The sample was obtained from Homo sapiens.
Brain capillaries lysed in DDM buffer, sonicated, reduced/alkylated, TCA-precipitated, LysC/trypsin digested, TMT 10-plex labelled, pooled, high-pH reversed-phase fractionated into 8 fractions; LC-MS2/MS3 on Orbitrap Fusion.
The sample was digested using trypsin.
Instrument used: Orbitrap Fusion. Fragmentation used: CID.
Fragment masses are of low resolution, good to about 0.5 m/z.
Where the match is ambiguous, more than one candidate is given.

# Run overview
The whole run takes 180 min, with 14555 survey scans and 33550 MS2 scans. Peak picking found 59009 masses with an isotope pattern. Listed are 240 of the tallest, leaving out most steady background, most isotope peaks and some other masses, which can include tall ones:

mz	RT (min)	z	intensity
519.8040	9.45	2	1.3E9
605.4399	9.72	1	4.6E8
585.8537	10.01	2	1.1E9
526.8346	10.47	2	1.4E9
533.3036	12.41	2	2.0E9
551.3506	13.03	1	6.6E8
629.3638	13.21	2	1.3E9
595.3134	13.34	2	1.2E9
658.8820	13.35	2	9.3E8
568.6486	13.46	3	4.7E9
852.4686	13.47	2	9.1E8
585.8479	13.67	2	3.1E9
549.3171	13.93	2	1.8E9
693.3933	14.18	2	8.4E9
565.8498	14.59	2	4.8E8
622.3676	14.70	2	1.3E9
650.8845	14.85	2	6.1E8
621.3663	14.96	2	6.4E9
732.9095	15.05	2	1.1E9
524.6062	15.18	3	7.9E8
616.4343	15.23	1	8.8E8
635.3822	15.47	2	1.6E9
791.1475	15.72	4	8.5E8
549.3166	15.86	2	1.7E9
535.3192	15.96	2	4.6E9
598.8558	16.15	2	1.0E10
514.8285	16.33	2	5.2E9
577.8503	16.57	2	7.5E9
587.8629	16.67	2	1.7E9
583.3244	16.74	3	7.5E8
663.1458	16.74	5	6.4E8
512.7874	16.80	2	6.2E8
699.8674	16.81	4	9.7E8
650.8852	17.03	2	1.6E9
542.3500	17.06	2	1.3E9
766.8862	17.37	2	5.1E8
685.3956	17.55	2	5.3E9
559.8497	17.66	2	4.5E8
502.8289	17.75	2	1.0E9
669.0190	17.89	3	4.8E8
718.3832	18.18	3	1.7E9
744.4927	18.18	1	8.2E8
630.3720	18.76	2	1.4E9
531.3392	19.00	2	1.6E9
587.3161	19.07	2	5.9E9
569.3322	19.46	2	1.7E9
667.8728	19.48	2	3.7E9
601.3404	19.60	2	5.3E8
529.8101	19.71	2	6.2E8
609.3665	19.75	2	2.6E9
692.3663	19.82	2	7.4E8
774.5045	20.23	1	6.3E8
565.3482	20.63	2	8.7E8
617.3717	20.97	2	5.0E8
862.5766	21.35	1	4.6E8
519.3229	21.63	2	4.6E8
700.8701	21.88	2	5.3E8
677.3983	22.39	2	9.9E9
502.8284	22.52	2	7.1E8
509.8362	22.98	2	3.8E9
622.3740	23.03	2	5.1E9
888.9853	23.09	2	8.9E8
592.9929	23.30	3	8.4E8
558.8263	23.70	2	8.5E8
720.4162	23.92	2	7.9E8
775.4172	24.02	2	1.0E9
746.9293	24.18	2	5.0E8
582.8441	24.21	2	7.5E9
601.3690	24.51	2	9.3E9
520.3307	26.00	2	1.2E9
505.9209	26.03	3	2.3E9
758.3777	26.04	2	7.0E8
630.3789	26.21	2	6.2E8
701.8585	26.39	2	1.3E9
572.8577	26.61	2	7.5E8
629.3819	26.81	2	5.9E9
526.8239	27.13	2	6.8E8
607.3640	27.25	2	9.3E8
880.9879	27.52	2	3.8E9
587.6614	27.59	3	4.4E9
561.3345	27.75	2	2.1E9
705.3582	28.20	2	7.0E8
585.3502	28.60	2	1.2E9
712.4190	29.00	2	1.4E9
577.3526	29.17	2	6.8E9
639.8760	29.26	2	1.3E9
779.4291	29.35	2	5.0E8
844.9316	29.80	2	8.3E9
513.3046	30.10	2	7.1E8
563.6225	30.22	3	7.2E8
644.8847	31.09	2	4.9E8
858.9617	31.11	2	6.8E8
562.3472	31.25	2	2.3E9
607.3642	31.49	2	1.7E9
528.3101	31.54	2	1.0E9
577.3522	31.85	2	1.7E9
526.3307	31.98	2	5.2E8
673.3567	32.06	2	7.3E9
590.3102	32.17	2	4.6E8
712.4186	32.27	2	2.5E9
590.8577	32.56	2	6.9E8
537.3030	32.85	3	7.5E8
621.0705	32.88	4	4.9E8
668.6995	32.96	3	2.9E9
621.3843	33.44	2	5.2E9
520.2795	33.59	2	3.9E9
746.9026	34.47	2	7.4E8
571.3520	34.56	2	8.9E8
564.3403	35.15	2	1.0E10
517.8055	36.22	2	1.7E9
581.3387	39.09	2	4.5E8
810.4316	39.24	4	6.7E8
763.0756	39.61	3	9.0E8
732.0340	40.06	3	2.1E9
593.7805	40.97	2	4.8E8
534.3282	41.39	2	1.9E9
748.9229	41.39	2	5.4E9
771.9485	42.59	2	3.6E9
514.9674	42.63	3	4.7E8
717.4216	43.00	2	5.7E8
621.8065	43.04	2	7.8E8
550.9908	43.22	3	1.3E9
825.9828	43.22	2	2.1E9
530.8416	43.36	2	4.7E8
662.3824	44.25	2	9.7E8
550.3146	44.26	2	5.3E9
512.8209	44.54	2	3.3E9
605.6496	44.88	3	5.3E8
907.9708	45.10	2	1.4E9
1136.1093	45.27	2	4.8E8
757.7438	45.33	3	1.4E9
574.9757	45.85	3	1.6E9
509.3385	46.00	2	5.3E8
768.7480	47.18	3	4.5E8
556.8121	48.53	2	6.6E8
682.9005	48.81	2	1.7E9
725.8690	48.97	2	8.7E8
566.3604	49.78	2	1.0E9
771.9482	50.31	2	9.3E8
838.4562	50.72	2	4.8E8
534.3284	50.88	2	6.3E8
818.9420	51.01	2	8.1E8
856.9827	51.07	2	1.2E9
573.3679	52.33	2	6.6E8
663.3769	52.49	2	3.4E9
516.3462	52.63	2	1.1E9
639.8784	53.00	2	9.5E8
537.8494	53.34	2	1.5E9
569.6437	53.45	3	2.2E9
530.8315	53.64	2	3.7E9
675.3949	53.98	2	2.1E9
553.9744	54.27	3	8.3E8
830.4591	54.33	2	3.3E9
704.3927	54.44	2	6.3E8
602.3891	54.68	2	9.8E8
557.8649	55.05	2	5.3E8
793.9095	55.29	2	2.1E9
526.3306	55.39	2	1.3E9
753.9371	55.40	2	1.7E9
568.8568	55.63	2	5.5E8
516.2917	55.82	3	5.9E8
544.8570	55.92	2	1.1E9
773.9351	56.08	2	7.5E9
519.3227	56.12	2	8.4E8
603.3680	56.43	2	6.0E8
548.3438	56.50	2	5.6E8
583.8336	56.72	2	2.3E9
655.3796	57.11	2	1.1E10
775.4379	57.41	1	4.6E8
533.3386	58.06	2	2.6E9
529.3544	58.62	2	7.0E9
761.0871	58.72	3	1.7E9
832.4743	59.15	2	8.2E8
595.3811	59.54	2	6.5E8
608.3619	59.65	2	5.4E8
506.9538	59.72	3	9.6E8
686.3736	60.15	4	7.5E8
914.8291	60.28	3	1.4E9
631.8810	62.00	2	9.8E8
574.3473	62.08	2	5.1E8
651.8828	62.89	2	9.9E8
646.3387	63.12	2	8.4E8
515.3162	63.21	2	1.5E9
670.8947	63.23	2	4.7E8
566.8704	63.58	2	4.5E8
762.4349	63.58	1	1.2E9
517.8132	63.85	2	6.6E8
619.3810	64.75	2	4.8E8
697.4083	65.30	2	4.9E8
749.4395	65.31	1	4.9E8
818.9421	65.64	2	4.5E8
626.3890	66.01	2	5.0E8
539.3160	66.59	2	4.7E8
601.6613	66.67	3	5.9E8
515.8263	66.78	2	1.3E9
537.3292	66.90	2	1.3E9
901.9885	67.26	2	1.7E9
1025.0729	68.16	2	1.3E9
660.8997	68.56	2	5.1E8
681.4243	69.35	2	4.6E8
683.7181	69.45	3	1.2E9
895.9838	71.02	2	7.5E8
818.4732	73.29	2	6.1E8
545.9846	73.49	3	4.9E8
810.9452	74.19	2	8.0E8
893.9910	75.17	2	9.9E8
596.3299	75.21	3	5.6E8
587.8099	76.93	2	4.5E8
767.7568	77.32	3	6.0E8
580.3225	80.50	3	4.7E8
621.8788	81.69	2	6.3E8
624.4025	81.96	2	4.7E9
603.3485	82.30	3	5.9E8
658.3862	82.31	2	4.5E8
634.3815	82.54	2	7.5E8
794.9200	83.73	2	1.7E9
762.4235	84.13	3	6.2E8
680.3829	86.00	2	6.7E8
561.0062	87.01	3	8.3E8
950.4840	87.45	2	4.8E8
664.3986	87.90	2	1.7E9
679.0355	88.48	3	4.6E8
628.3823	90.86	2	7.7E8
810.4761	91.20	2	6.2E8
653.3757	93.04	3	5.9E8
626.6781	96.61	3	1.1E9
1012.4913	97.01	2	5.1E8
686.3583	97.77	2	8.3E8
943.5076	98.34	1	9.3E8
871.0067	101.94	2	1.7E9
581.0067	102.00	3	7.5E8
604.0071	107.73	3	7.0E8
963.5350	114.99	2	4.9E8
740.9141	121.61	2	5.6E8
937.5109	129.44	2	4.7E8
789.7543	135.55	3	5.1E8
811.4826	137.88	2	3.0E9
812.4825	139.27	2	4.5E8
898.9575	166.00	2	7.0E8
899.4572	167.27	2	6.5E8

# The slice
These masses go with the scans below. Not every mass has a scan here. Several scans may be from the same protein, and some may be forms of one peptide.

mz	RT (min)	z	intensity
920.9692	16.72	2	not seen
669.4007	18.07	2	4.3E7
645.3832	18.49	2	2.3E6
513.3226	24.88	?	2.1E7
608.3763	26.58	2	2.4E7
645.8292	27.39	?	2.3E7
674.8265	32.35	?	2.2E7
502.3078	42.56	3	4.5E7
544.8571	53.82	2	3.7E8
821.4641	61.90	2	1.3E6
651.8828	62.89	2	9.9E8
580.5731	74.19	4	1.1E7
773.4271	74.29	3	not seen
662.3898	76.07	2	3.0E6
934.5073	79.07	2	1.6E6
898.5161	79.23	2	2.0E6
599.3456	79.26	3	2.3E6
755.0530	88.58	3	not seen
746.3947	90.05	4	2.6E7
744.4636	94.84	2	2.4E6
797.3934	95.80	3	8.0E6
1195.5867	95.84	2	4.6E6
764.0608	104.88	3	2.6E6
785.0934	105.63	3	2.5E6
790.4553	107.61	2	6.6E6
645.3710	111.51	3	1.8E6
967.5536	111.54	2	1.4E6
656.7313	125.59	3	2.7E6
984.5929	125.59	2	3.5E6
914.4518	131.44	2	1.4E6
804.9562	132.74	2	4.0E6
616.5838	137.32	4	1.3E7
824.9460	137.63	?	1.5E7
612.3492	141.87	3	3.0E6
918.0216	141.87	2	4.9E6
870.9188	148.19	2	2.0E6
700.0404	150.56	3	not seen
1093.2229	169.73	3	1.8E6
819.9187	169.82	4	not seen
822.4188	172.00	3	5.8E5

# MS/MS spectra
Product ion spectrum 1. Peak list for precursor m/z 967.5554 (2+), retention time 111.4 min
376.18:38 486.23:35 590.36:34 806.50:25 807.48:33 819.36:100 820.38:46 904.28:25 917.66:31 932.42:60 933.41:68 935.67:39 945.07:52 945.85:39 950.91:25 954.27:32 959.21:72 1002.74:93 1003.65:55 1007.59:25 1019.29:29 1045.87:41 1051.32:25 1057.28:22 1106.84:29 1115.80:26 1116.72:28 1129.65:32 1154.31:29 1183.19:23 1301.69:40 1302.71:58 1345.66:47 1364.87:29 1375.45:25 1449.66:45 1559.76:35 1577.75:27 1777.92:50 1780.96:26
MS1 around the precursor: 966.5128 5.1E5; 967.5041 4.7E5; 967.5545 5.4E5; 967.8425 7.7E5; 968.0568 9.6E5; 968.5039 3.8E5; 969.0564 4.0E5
Identified fragments: y1 376.18, y3 590.36, y5 806.50, y7 1002.74, y8 1115.80, y10 1301.69, b2 486.23, b5 819.36, b6 932.42, b5 iso1 820.38, y7 iso1 1003.65
Peptide call: [TMT6plex]-QQFGELPVSETLK[TMT6plex], high, 99%
Source protein: Collagen alpha-6(IV) chain (COL4A6, Q14031)

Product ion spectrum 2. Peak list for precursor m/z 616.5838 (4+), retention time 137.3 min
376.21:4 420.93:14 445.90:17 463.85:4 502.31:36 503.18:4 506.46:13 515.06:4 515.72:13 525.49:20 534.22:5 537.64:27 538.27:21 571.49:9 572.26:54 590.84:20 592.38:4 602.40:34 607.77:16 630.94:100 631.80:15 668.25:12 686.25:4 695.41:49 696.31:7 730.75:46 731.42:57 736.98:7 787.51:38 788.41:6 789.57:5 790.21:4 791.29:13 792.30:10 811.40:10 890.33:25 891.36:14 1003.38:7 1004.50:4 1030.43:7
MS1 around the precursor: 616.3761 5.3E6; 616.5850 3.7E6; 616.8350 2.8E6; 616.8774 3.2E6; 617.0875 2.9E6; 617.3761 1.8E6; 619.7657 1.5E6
Identified fragments: y1 376.21, y9^2 630.94, y9^3 420.93, y10^2 695.41, y11^2 730.75, y12^2 787.51, y12^3 525.49, b5 791.29, b6 890.33, b6^2 445.90, b7 1003.38, b7^2 502.31, b9^2 602.40, b6 iso1 891.36, b7 iso1 1004.50
Peptide call: [TMT6plex]-LGFEDVIAEPVTTHSFDK[TMT6plex], fairly high, 90%
Source protein: Caveolin-2 (CAV2, P51636)

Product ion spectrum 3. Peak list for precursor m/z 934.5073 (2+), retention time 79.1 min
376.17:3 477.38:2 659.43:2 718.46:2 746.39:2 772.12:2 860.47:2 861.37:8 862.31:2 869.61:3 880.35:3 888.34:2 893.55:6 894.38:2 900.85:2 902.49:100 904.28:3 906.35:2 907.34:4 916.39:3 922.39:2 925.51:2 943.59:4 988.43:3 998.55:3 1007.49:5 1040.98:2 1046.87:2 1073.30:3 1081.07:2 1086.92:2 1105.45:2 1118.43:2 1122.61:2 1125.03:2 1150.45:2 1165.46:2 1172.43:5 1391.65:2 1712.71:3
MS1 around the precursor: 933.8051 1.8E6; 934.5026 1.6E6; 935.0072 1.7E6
Identified fragments: y1 376.17, y2 477.38, y4 718.46, y6 860.47, y7 1007.49, b5 746.39, b6 861.37, b9 1150.45, b11 1391.65, parent-H2O^2 925.51, b6 iso1 862.31
Peptide call: [TMT6plex]-SWTAADM[Oxidation]AAQITK[TMT6plex], fairly high, 90%
Source protein: HLA class I histocompatibility antigen, A alpha chain (HLA-A, P04439) (or a close relative)

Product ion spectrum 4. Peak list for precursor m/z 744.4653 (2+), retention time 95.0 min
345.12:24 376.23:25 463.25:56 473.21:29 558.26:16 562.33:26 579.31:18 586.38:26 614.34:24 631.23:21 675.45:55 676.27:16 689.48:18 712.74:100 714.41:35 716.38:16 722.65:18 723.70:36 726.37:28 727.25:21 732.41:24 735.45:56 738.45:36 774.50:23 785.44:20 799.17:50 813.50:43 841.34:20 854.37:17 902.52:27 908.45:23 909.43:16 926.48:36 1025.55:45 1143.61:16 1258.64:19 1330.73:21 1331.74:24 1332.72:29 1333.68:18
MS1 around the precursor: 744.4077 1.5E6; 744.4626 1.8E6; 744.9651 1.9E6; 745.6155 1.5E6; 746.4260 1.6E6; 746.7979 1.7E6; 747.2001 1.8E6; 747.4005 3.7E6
Identified fragments: y1 376.23, y2 463.25, y3 562.33, y4 675.45, y5 774.50, y6 902.52, y8 1143.61, b1 345.12, b2 473.21, b3 586.38, b4 714.41, b5 813.50, b6 926.48, b7 1025.55, b6-H2O 908.45, a3 558.26, a5 785.44, parent-H2O^2 735.45, y4 iso1 676.27, b6-H2O iso1 909.43
Peptide call: [TMT6plex]-DQLQVLVSK[TMT6plex], high, 99%
Source protein: Angiopoietin-2 (ANGPT2, O15123)

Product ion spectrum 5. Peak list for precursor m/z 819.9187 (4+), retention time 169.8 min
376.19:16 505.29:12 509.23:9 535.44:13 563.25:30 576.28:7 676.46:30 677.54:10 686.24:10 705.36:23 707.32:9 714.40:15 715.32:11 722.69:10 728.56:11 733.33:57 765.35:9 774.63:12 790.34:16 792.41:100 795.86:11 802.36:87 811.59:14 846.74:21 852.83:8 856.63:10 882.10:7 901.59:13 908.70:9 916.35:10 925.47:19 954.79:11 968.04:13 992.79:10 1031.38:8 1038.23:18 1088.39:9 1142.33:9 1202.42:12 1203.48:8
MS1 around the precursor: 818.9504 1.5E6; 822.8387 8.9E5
Identified fragments: y1 376.19, y2 505.29, y3 576.28, y4 705.36, y15^2 925.47, y18^2 1038.23, b5 916.35, b7 1088.39, b8 1202.42, b13^2 852.83, b14^2 901.59, b8 iso1 1203.48
Peptide call: [TMT6plex]-SC[Carbamidomethyl]FEYTANPAGYNPSISIVGTLEAEK[TMT6plex], fairly high, 90%
Source protein: Integrin alpha-6 (ITGA6, P23229)

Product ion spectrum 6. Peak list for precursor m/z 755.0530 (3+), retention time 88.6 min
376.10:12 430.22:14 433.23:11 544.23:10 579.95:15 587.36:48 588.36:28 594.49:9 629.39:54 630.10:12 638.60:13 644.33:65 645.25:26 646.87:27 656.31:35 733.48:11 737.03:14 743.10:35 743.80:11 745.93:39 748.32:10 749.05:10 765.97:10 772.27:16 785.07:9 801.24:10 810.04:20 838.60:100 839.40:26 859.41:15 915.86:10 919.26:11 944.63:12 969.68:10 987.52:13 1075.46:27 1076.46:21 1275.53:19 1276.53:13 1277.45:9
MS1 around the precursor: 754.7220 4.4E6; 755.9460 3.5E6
Identified fragments: y1 376.10, y2 433.23, y4 587.36, y5 644.33, y6 772.27, y7 859.41, y7^2 430.22, y8 987.52, y9^2 544.23, y10^2 594.49, b5 919.26, b7 1075.46, b9 1275.53, b9^2 638.60, b11^2 745.93, b12^2 810.04, b13^2 838.60, b15^2 915.86, b8-H2O^2 579.95, b9-H2O^2 629.39, b11-H2O^2 737.03, parent-H2O^3 749.05, y5 iso1 645.25, b7 iso1 1076.46, b9 iso1 1276.53
Peptide call: [TMT6plex]-EDQWMGVTVQSQGPGGK[TMT6plex] picked at isotope +1, very low, 35%; or [TMT6plex]-EDQ[Deamidated]WMGVTVQSQGPGGK[TMT6plex], very low, 25%; or [TMT6plex]-EDQWMGVTVQ[Deamidated]SQGPGGK[TMT6plex], very low, 10%
Source protein: Integrin alpha-6 (ITGA6, P23229), if the peptide is right

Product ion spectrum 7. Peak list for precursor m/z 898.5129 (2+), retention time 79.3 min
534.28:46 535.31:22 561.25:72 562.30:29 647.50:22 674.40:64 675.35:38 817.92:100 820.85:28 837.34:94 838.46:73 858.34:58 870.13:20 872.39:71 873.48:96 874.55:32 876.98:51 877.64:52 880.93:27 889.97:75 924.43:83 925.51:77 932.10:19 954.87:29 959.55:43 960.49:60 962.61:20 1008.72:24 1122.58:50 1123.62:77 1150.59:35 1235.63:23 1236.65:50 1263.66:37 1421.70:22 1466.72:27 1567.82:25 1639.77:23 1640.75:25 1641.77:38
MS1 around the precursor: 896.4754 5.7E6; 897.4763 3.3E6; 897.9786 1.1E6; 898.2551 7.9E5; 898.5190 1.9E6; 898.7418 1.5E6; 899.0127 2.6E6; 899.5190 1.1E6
Identified fragments: y3 534.28, y4 647.50, y6 872.39, y7 959.55, y8 1122.58, y9 1235.63, b3 561.25, b4 674.40, b5 837.34, b6 924.43, b3 iso1 562.30
Peptide call: [TMT6plex]-TTELYSPQLGTK[TMT6plex], high, 99%
Source protein: High affinity cAMP-specific and IBMX-insensitive 3',5'-cyclic phosphodiesterase 8B (PDE8B, O95263)

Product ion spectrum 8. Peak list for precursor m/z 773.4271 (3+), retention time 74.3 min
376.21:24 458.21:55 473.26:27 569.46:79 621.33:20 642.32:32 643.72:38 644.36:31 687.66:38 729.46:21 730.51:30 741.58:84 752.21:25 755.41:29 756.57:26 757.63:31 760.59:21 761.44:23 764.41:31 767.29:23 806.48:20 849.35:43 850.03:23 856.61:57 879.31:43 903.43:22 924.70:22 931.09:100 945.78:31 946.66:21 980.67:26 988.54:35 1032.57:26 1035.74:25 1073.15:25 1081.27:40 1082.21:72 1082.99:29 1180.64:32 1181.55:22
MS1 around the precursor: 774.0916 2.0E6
Identified fragments: y1 376.21, y5 806.48, y9^2 687.66, y10^2 752.21, y12^2 849.35, y13^2 931.09, y14^2 988.54, b2 458.21, b3 621.33
Peptide call: [TMT6plex]-IDYPPEFHQRPGYLK[TMT6plex], high, 99%
Source protein: YTH domain-containing protein 1 (YTHDC1, Q96MU7)

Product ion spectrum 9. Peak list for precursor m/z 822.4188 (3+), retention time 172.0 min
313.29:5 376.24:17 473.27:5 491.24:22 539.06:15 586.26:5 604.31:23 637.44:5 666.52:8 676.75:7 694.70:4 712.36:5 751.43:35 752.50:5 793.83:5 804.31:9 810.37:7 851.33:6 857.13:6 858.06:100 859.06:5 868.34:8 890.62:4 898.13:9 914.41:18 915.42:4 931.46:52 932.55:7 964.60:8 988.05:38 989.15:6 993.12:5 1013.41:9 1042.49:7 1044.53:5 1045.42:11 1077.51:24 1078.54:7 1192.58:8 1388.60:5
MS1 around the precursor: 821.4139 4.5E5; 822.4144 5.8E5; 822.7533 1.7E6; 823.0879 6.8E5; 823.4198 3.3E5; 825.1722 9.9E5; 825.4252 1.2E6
Identified fragments: y1 376.24, y2 491.24, y3 604.31, y4 751.43, y5 914.41, y6 1042.49, y8^2 637.44, y9 1388.60, y9^2 694.70, b5 851.33, b7 1077.51, b8 1192.58, b9^2 676.75, b10^2 712.36, b12^2 858.06, b13^2 931.46, b14^2 988.05, b15^2 1045.42, y2-H2O 473.27, y3-H2O 586.26, y4 iso1 752.50, y5 iso1 915.42, b7 iso1 1078.54
Peptide call: [TMT6plex]-SNEYQLIDC[Carbamidomethyl]AQYFLDK[TMT6plex], high, 99%
Source protein: Guanine nucleotide-binding protein G(s) subunit alpha isoforms short (GNAS, P63092)

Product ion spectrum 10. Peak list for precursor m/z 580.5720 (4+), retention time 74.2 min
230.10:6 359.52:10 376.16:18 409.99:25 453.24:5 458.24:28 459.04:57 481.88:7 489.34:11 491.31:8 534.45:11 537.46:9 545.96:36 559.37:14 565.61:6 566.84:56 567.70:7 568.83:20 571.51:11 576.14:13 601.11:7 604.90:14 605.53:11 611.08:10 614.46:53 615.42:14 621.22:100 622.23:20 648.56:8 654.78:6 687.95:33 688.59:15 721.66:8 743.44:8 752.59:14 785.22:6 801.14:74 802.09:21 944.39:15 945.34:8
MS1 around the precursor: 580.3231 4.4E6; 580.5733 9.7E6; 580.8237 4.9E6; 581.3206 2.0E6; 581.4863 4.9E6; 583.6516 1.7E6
Identified fragments: y1 376.16, y2 489.34, y6^2 481.88, y7^2 545.96, y8^2 614.46, y8^3 409.99, y9^2 687.95, y9^3 459.04, y10^2 752.59, y11^2 801.14, y11^3 534.45, y12^3 566.84, b2 458.24, b3 621.22, b6 944.39, y10-H2O^2 743.44, b3 iso1 622.23, b6 iso1 945.34
Peptide call: [TMT6plex]-IDYPPEFHQRPGYLK[TMT6plex] picked at isotope +1, fairly high, 90%
Source protein: YTH domain-containing protein 1 (YTHDC1, Q96MU7)

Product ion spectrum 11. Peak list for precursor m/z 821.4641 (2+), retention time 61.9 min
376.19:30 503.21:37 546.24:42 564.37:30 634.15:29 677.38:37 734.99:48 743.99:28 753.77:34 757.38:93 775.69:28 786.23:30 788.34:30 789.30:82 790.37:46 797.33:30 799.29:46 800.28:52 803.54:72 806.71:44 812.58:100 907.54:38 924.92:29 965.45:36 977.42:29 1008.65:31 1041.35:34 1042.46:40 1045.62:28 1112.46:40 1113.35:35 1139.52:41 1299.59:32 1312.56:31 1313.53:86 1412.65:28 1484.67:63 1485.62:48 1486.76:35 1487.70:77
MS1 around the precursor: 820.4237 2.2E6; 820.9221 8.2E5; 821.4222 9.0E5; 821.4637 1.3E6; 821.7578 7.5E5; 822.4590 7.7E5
Identified fragments: y3 564.37, y4 677.38, y6 907.54, y7 1008.65, y8 1139.52, b3 503.21, b4 634.15, b7 965.45, y5-H2O 788.34, y1 or a2 376.19, parent-H2O^2 812.58
Peptide call: [TMT6plex]-SSVMTTEITSK[TMT6plex], high, 99%
Source protein: Zinc finger protein 385D (ZNF385D, Q9H6B1)

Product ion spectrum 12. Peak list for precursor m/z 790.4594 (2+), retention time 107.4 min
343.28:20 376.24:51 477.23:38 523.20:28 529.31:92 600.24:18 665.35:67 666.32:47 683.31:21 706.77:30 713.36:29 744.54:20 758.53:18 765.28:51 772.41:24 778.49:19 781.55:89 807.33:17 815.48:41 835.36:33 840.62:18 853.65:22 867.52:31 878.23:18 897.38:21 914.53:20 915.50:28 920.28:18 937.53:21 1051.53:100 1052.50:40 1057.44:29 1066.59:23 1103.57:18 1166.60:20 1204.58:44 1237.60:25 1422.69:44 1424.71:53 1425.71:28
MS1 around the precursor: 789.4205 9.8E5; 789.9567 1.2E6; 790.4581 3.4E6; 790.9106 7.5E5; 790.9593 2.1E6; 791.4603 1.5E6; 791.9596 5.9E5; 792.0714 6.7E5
Identified fragments: y1 376.24, y2 523.20, y5 867.52, y7 1051.53, y8 1166.60, y9 1237.60, b1 343.28, b3 529.31, b4 600.24, b5 713.36, b8 1057.44, b9 1204.58, parent-H2O^2 781.55, y7 iso1 1052.50
Peptide call: [TMT6plex]-LADAINTEFK[TMT6plex], high, 99%
Source protein: Vimentin (VIM, P08670)

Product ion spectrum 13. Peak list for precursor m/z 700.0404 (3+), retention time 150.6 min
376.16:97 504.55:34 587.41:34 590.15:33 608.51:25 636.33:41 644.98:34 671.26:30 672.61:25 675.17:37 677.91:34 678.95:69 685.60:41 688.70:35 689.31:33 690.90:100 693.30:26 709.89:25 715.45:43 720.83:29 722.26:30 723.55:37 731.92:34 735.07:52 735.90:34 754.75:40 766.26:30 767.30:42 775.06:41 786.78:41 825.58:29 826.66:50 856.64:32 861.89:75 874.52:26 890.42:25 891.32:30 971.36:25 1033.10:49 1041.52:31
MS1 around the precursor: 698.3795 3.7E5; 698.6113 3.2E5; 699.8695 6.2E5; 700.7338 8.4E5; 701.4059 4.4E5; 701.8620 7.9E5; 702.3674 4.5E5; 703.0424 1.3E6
Identified fragments: no assignments
Peptide call: no reliable match

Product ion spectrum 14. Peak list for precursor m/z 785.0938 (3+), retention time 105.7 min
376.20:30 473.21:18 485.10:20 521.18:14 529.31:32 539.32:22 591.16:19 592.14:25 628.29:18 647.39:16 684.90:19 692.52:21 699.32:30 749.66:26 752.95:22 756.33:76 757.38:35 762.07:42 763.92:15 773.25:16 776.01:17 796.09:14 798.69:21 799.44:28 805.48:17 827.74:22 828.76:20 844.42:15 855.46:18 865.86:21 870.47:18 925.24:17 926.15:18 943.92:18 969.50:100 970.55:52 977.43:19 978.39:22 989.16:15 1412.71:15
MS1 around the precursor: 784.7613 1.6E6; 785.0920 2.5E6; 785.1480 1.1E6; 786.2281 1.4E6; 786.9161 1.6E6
Identified fragments: y1 376.20, y2 539.32, y3 699.32, y4 756.33, y5 855.46, y11^2 692.52, b6 870.47, b12^2 684.90, b13^2 749.66, b14^2 799.44, b15^2 827.74, b11-H2O^2 647.39, b7 or y16^2 969.50, b17^2 or y17-H2O^2 989.16, y4 iso1 757.38
Peptide call: [TMT6plex]-QGTLIQVPSSAGEVGC[Carbamidomethyl]YK[TMT6plex] picked at isotope +1, fairly high, 90%; or [TMT6plex]-APFGPRNGTAWIYTSEK[TMT6plex], very low, 5%
Source protein: Reversion-inducing cysteine-rich protein with Kazal motifs (RECK, O95980)

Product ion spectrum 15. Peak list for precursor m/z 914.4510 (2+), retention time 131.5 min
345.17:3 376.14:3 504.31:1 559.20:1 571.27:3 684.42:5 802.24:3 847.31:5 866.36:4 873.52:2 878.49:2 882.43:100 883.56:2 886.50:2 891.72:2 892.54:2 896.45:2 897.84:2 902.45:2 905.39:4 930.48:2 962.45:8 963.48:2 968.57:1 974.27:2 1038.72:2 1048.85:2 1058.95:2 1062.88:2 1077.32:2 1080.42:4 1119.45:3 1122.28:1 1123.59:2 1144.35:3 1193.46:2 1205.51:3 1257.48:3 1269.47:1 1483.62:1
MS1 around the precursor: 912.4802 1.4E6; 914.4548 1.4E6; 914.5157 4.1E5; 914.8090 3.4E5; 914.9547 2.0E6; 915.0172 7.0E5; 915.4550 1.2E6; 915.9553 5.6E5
Identified fragments: y4 559.20, y6 866.36, y8 1144.35, y9 1257.48, b1 345.17, b3 571.27, b4 684.42, b5 847.31, b6 962.45, parent-H2O^2 905.39, b6 iso1 963.48
Peptide call: [TMT6plex]-DLLLYDC[Carbamidomethyl]M[Oxidation]PWTR, high, 99%
Source protein: Beta-2-syntrophin (SNTB2, Q13425)

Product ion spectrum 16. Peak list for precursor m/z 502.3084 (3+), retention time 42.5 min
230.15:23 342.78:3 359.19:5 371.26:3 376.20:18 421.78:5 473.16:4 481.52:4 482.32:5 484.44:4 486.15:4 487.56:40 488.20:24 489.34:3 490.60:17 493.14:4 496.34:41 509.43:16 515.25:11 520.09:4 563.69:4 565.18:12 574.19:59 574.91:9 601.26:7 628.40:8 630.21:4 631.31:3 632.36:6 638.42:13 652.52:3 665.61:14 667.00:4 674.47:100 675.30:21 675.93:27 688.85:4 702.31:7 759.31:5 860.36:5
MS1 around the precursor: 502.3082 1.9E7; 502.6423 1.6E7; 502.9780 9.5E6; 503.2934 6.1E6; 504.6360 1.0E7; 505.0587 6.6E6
Identified fragments: y1 376.20, y7^2 509.43, y8^2 574.19, b2 488.20, b3 601.26, b4 702.31, b5 759.31, b6 860.36, b7^2 487.56, y2-NH3 515.25, y3-NH3 628.40, b5-H2O^2 371.26, b6-H2O^2 421.78, parent-H2O^3 496.34, b2 iso1 489.34
Peptide call: [TMT6plex]-EEITGTLRK[TMT6plex], high, 99%
Source protein: Talin-1 (TLN1, Q9Y490)

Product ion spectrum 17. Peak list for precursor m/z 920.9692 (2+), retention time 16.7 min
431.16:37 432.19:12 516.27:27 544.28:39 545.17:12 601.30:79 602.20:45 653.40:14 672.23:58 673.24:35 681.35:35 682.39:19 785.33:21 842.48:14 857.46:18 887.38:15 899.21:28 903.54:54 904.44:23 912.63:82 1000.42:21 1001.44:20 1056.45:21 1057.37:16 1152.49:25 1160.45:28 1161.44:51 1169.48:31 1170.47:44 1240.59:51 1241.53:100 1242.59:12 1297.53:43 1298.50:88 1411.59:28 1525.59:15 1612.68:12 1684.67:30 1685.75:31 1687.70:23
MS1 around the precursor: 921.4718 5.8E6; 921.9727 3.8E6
Identified fragments: y6 601.30, y7 672.23, y8 785.33, y10 1000.42, y11 1160.45, y12 1297.53, b2 431.16, b3 544.28, b4 681.35, b7 1056.45, b8 1169.48, b9 1240.59, b8-NH3 1152.49, a3 516.27, a4 653.40, b2 iso1 432.19, b3 iso1 545.17, b4 iso1 682.39, b7 iso1 1057.37
Peptide call: [TMT6plex]-SNIHC[Carbamidomethyl]NTIAPNAGSR, high, 99%
Source protein: Peroxisomal multifunctional enzyme type 2 (HSD17B4, P51659)

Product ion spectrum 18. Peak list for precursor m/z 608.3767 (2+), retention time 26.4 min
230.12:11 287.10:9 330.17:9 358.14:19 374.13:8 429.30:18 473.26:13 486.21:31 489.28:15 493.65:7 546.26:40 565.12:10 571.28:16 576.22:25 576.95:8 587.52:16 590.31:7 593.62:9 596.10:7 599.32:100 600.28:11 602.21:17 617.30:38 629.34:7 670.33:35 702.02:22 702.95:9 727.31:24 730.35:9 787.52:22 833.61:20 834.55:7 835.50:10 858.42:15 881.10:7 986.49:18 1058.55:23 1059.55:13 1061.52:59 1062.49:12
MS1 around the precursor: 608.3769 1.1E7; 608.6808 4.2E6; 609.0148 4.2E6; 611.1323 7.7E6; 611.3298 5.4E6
Identified fragments: y2 489.28, y3 617.30, y6 858.42, b1 358.14, b5 727.31, a1 330.17, a4 571.28
Peptide call: [TMT6plex]-QGPSQLK[TMT6plex], low, 60%

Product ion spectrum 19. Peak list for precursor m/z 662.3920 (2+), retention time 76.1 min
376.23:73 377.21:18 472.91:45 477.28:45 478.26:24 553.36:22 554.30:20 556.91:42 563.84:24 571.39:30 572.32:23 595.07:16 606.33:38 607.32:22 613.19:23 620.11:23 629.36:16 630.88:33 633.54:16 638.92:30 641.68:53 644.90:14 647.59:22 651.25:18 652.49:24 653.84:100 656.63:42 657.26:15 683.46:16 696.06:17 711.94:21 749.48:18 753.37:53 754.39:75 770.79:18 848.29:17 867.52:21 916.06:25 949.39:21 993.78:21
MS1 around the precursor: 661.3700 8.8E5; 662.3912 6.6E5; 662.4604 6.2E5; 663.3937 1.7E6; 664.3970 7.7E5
Identified fragments: y1 376.23, y2 477.28, y3 606.33, y4 753.37, b6 571.39, b6-H2O 553.36, parent-H2O^2 653.84, y1 iso1 377.21
Peptide call: VLTSGIFETK[TMT6plex], high, 99%
Source protein: Guanine nucleotide-binding protein G(s) subunit alpha isoforms short (GNAS, P63092)

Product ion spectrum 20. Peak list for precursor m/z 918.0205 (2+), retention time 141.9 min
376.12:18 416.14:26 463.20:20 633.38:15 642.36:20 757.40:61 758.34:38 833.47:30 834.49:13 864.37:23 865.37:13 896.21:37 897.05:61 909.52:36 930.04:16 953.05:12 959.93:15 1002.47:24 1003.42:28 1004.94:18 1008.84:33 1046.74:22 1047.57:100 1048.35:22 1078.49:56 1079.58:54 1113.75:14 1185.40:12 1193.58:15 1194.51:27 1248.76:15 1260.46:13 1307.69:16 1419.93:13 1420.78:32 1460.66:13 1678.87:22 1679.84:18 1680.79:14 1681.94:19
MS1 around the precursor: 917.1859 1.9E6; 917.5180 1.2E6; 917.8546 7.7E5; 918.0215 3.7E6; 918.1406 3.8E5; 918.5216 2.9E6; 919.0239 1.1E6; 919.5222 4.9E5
Identified fragments: y1 376.12, y5 864.37, y7 1078.49, y8 1193.58, b2 416.14, b4 642.36, b5 757.40, b5 iso1 758.34, y5 iso1 865.37
Peptide call: [TMT6plex]-ADLLDTINTC[Carbamidomethyl]IK[TMT6plex], fairly high, 90%
Source protein: High affinity cAMP-specific and IBMX-insensitive 3',5'-cyclic phosphodiesterase 8B (PDE8B, O95263)

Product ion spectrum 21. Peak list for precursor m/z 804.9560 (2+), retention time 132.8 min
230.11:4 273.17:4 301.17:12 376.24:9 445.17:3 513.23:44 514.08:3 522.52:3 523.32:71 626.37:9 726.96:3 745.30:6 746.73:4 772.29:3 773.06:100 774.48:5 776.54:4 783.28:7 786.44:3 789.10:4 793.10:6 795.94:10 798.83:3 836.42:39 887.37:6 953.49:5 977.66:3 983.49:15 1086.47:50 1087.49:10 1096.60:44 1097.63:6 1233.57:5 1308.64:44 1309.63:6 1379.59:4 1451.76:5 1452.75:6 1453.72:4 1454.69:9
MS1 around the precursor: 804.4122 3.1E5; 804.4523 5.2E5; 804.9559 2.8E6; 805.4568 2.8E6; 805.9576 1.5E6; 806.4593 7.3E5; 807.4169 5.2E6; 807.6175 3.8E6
Identified fragments: y1 376.24, y2 523.32, y5 836.42, y6 983.49, y7 1096.60, y9 1308.64, b1 301.17, b3 513.23, b4 626.37, b8 1086.47, b9 1233.57, b7-H2O 953.49, a1 273.17, a5 745.30, parent-H2O^2 795.94, b3 iso1 514.08, b8 iso1 1087.49, y7 iso1 1097.63, y9 iso1 1309.63
Peptide call: [TMT6plex]-APDLFPTDFK[TMT6plex], high, 99%
Source protein: Transcription initiation factor IIB (GTF2B, Q00403)

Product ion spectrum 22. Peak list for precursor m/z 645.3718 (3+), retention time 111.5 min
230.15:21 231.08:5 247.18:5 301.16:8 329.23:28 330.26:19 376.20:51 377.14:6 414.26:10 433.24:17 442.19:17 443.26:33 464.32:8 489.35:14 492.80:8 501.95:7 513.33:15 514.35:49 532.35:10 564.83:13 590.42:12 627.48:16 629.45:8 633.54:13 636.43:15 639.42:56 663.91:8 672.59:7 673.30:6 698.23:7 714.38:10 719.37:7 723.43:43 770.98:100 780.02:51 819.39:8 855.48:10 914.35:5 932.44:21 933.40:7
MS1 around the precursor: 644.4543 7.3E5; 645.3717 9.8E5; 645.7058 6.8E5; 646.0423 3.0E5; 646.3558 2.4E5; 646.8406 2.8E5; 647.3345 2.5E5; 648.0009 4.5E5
Same neutral mass as scan 1, at another charge and at about the same time. Recurring here: scan 1's b5, b6, y1 and y3.
Identified fragments: y1 376.20, y2 489.35, y3 590.42, y4 719.37, y7^2 501.95, b3 633.54, b5 819.39, b6 932.44, b8^2 564.83, b11^2 723.43, b12^2 780.02, y7-H2O^2 492.80, b10-H2O^2 663.91, b11-H2O^2 714.38, b12-H2O^2 770.98, parent-H2O^3 639.42, y1 iso1 377.14, b6 iso1 933.40
Peptide call: [TMT6plex]-QQFGELPVSETLK[TMT6plex], high, 99%
Source protein: Collagen alpha-6(IV) chain (COL4A6, Q14031)

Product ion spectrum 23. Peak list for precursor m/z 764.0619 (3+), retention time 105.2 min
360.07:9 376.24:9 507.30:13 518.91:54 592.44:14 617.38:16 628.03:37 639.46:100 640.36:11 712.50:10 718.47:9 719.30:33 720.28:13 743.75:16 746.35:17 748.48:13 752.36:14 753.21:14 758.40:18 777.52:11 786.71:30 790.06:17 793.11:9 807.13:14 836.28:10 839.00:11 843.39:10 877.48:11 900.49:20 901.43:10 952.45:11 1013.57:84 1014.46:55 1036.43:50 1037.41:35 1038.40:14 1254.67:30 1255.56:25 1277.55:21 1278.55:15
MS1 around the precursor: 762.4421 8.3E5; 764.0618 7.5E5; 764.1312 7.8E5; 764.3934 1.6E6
Identified fragments: y7 719.30, y7^2 360.07, y10 1036.43, y10^2 518.91, y13 1277.55, y13^2 639.46, b8 900.49, b9 1013.57, b9^2 507.30, b11^2 592.44, b12 1254.67, b12^2 628.03, b15^2 786.71, b15-H2O^2 777.52, b7 or b16^2 843.39, parent-H2O^3 758.40, y7 iso1 720.28, b8 iso1 901.43, b9 iso1 1014.46, y10 iso1 1037.41, b12 iso1 1255.56, y13 iso1 1278.55
Peptide call: [TMT6plex]-VGVSGDVGLP[Oxidation]GAP[Oxidation]GFP[Oxidation]GVAGM[Oxidation]R, low, 40%
Source protein: Collagen alpha-6(IV) chain (COL4A6, Q14031), if the peptide is right

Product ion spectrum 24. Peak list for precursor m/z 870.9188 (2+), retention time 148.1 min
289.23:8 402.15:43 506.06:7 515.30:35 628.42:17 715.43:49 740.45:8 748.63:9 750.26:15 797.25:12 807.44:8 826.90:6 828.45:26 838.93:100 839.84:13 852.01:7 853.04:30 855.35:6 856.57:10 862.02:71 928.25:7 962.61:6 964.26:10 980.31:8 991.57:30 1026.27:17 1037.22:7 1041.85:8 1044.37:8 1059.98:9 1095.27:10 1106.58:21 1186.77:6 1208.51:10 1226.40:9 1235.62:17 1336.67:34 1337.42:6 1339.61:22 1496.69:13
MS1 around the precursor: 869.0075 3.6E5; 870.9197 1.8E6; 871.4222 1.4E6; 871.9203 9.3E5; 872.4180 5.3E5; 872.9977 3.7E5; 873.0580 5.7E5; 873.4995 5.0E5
Identified fragments: y6 828.45, y10 1226.40, b3 515.30, b11^2 740.45, y10-H2O 1208.51, parent-H2O^2 862.02
Peptide call: [TMT6plex]-GLDHSSSWQDHSR, fairly high, 85%
Source protein: Centrosomal protein of 128 kDa (CEP128, Q6ZU80)

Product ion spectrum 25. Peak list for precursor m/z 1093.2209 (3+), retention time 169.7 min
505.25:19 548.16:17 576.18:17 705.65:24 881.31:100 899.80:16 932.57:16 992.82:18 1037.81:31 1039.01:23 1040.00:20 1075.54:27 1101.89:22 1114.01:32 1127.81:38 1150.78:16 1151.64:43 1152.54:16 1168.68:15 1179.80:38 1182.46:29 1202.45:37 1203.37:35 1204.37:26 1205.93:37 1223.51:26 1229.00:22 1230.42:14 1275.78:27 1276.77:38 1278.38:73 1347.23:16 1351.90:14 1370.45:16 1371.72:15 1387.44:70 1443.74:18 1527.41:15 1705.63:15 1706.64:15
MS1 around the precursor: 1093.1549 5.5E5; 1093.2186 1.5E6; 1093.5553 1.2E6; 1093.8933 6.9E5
Identified fragments: y2 505.25, y3 576.18, y8 1075.54, y10 1275.78, y18^2 1037.81, b13 1705.63, b18^2 1101.89, b19^2 1151.64, b20^2 1179.80, b21^2 1230.42, b23^2 1351.90, b24^2 1387.44, b16-H2O^2 992.82, b22-H2O^2 1278.38, y11-NH3 or b10 1371.72, b13 iso1 1706.64
Peptide call: [TMT6plex]-SC[Carbamidomethyl]FEYTAN[Deamidated]PAGYNPSISIVGTLEAEK[TMT6plex], low, 45%; or [TMT6plex]-SC[Carbamidomethyl]FEYTANPAGYN[Deamidated]PSISIVGTLEAEK[TMT6plex], very low, 35%
Source protein: Integrin alpha-6 (ITGA6, P23229), if the peptide is right

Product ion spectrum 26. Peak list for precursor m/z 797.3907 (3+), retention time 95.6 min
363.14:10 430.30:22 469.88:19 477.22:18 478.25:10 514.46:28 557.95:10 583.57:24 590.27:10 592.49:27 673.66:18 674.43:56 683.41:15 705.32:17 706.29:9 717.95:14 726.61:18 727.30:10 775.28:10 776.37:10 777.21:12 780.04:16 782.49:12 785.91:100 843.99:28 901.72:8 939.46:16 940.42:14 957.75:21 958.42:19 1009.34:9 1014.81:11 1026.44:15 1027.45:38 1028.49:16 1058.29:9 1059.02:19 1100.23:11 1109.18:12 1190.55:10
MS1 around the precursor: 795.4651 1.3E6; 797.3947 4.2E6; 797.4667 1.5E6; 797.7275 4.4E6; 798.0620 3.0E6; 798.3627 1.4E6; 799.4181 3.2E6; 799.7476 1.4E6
Identified fragments: y3 363.14, y4 477.22, y5 590.27, y6 705.32, y8 939.46, y9 1026.44, y13^2 717.95, b2 430.30, b9 1027.45, b10^2 557.95, b13^2 726.61, b17^2 957.75, b18^2 1014.81, b19^2 1058.29, b11-H2O^2 592.49, y6 iso1 706.29, b9 iso1 1028.49
Peptide call: [TMT6plex]-LSPPSSSAASSYSFSDLNSTR, fairly high, 90%
Source protein: Emerin (EMD, P50402)

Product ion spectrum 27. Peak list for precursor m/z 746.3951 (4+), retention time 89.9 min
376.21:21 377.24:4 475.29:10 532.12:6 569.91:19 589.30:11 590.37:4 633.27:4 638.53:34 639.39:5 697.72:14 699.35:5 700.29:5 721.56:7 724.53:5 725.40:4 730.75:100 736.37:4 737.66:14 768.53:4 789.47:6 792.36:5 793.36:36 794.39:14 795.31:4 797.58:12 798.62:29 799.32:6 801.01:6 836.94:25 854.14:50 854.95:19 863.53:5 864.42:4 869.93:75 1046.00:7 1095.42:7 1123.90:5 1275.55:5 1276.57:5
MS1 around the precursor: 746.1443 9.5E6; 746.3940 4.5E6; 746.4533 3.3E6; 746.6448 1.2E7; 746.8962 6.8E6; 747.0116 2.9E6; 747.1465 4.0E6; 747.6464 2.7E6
Identified fragments: no assignments
Peptide call: no reliable match

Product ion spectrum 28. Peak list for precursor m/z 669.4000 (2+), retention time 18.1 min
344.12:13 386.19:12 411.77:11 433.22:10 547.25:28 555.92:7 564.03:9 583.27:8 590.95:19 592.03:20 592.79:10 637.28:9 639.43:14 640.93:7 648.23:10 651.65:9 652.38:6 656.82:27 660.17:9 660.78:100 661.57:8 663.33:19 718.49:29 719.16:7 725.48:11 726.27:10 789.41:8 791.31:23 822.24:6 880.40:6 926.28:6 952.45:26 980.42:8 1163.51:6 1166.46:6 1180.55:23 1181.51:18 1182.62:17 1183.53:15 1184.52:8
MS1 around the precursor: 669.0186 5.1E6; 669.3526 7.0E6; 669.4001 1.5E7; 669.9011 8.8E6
Identified fragments: y2 433.22, y3 547.25, y5 789.41, y6 952.45, b1 386.19, b4 791.31, parent-H2O^2 660.78
Peptide call: [TMT6plex]-RYLENGK[TMT6plex], low, 40%
Source protein: HLA class I histocompatibility antigen, A alpha chain (HLA-A, P04439) (or a close relative), if the peptide is right

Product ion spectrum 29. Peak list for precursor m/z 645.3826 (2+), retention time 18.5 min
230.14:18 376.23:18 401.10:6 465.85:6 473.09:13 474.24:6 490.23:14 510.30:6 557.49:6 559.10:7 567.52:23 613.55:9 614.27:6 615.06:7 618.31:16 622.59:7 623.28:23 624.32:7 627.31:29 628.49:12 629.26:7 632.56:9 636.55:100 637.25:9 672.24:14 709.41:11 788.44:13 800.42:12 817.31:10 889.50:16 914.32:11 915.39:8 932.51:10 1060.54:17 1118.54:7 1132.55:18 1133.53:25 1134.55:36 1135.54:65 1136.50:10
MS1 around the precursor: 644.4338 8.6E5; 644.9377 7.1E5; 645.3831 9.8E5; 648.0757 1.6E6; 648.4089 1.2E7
Identified fragments: y1 376.23, y2 490.23, y3 618.31, y5 788.44, y6 889.50, b2 401.10, b5 672.24, b6 800.42, b7 914.32, parent-H2O^2 636.55, b7 iso1 915.39
Peptide call: [TMT6plex]-GNTGLQNK[TMT6plex], high, 99%
Source protein: Zinc finger protein 385D (ZNF385D, Q9H6B1)

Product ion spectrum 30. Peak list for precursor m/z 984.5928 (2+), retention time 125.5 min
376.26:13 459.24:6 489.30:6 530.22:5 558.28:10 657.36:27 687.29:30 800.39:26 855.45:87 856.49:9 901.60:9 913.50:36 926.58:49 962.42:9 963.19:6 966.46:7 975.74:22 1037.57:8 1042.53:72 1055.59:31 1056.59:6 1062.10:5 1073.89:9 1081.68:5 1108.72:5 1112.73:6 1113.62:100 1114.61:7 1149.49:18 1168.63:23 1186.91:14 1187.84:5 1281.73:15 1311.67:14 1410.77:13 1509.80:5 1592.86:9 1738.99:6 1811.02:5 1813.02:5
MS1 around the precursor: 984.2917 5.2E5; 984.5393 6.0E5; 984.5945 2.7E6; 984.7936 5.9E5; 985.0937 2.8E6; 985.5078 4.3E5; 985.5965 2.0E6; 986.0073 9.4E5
Identified fragments: y1 376.26, y2 489.30, y4 657.36, y6 855.45, y7 926.58, y8 1055.59, y9 1168.63, y10 1281.73, y11 1410.77, y12 1509.80, b2 459.24, b3 558.28, b4 687.29, b5 800.39, b6 913.50, b7 1042.53, b8 1113.62, b10 1311.67, b13 1592.86, y8-H2O 1037.57, a3 530.22, parent-H2O^2 975.74, y6 iso1 856.49, y8 iso1 1056.59, b8 iso1 1114.61
Peptide call: [TMT6plex]-TQVELLEAPTPALK[TMT6plex], high, 99%
Source protein: Glycogen [starch] synthase, muscle (GYS1, P13807)

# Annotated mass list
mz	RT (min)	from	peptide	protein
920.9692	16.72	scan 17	[TMT6plex]-SNIHC[Carbamidomethyl]NTIAPNAGSR	HSD17B4
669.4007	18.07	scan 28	[TMT6plex]-RYLENGK[TMT6plex] (only a guess)	HLA-A (or a close relative), if the peptide is right
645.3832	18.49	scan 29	[TMT6plex]-GNTGLQNK[TMT6plex]	ZNF385D
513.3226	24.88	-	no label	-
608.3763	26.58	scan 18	[TMT6plex]-QGPSQLK[TMT6plex] (uncertain)	-
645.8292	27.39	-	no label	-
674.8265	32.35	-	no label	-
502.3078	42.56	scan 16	[TMT6plex]-EEITGTLRK[TMT6plex]	TLN1
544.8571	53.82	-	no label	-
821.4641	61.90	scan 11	[TMT6plex]-SSVMTTEITSK[TMT6plex]	ZNF385D
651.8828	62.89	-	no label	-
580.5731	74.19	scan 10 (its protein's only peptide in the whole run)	[TMT6plex]-IDYPPEFHQRPGYLK[TMT6plex] picked at isotope +1	YTHDC1 (rests on one peptide)
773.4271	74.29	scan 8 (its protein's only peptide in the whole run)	[TMT6plex]-IDYPPEFHQRPGYLK[TMT6plex]	YTHDC1 (rests on one peptide)
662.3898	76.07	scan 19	VLTSGIFETK[TMT6plex]	GNAS
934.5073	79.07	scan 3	[TMT6plex]-SWTAADM[Oxidation]AAQITK[TMT6plex]	HLA-A (or a close relative)
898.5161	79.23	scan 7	[TMT6plex]-TTELYSPQLGTK[TMT6plex]	PDE8B
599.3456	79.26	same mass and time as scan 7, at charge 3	[TMT6plex]-TTELYSPQLGTK[TMT6plex]	PDE8B
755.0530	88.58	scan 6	[TMT6plex]-EDQWMGVTVQSQGPGGK[TMT6plex] picked at isotope +1 (only a guess)	ITGA6, if the peptide is right
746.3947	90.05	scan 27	no label	-
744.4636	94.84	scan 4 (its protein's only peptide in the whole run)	[TMT6plex]-DQLQVLVSK[TMT6plex]	ANGPT2 (rests on one peptide)
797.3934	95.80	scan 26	[TMT6plex]-LSPPSSSAASSYSFSDLNSTR	EMD
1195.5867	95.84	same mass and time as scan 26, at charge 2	[TMT6plex]-LSPPSSSAASSYSFSDLNSTR	EMD
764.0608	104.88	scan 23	[TMT6plex]-VGVSGDVGLP[Oxidation]GAP[Oxidation]GFP[Oxidation]GVAGM[Oxidation]R (only a guess)	COL4A6, if the peptide is right
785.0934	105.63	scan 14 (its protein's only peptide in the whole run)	[TMT6plex]-QGTLIQVPSSAGEVGC[Carbamidomethyl]YK[TMT6plex] picked at isotope +1	RECK (rests on one peptide)
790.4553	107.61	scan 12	[TMT6plex]-LADAINTEFK[TMT6plex]	VIM
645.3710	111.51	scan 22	[TMT6plex]-QQFGELPVSETLK[TMT6plex]	COL4A6
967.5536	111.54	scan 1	[TMT6plex]-QQFGELPVSETLK[TMT6plex]	COL4A6
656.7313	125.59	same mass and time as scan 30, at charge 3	[TMT6plex]-TQVELLEAPTPALK[TMT6plex]	GYS1
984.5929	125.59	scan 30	[TMT6plex]-TQVELLEAPTPALK[TMT6plex]	GYS1
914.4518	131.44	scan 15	[TMT6plex]-DLLLYDC[Carbamidomethyl]M[Oxidation]PWTR	SNTB2
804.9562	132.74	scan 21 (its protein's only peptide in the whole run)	[TMT6plex]-APDLFPTDFK[TMT6plex]	GTF2B (rests on one peptide)
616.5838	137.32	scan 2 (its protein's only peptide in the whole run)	[TMT6plex]-LGFEDVIAEPVTTHSFDK[TMT6plex]	CAV2 (rests on one peptide)
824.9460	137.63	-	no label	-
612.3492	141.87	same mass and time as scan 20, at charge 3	[TMT6plex]-ADLLDTINTC[Carbamidomethyl]IK[TMT6plex]	PDE8B
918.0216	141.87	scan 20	[TMT6plex]-ADLLDTINTC[Carbamidomethyl]IK[TMT6plex]	PDE8B
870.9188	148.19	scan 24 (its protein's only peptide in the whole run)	[TMT6plex]-GLDHSSSWQDHSR	CEP128 (rests on one peptide)
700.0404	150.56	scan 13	no label	-
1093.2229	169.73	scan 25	[TMT6plex]-SC[Carbamidomethyl]FEYTAN[Deamidated]PAGYNPSISIVGTLEAEK[TMT6plex] (only a guess)	ITGA6, if the peptide is right
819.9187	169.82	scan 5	[TMT6plex]-SC[Carbamidomethyl]FEYTANPAGYNPSISIVGTLEAEK[TMT6plex]	ITGA6
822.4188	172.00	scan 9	[TMT6plex]-SNEYQLIDC[Carbamidomethyl]AQYFLDK[TMT6plex]	GNAS

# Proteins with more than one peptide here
- Scans 7 and 20: 2 peptides of High affinity cAMP-specific and IBMX-insensitive 3',5'-cyclic phosphodiesterase 8B (PDE8B, O95263). These scans cover residues 325-336 and 484-495 of its 885 residues.
- Scans 9 and 19: 2 peptides of Guanine nucleotide-binding protein G(s) subunit alpha isoforms short (GNAS, P63092). These scans cover residues 166-181 and 202-211 of its 394 residues.
- Scans 11 and 29: 2 peptides of Zinc finger protein 385D (ZNF385D, Q9H6B1). These scans cover residues 166-176 and 258-265 of its 395 residues.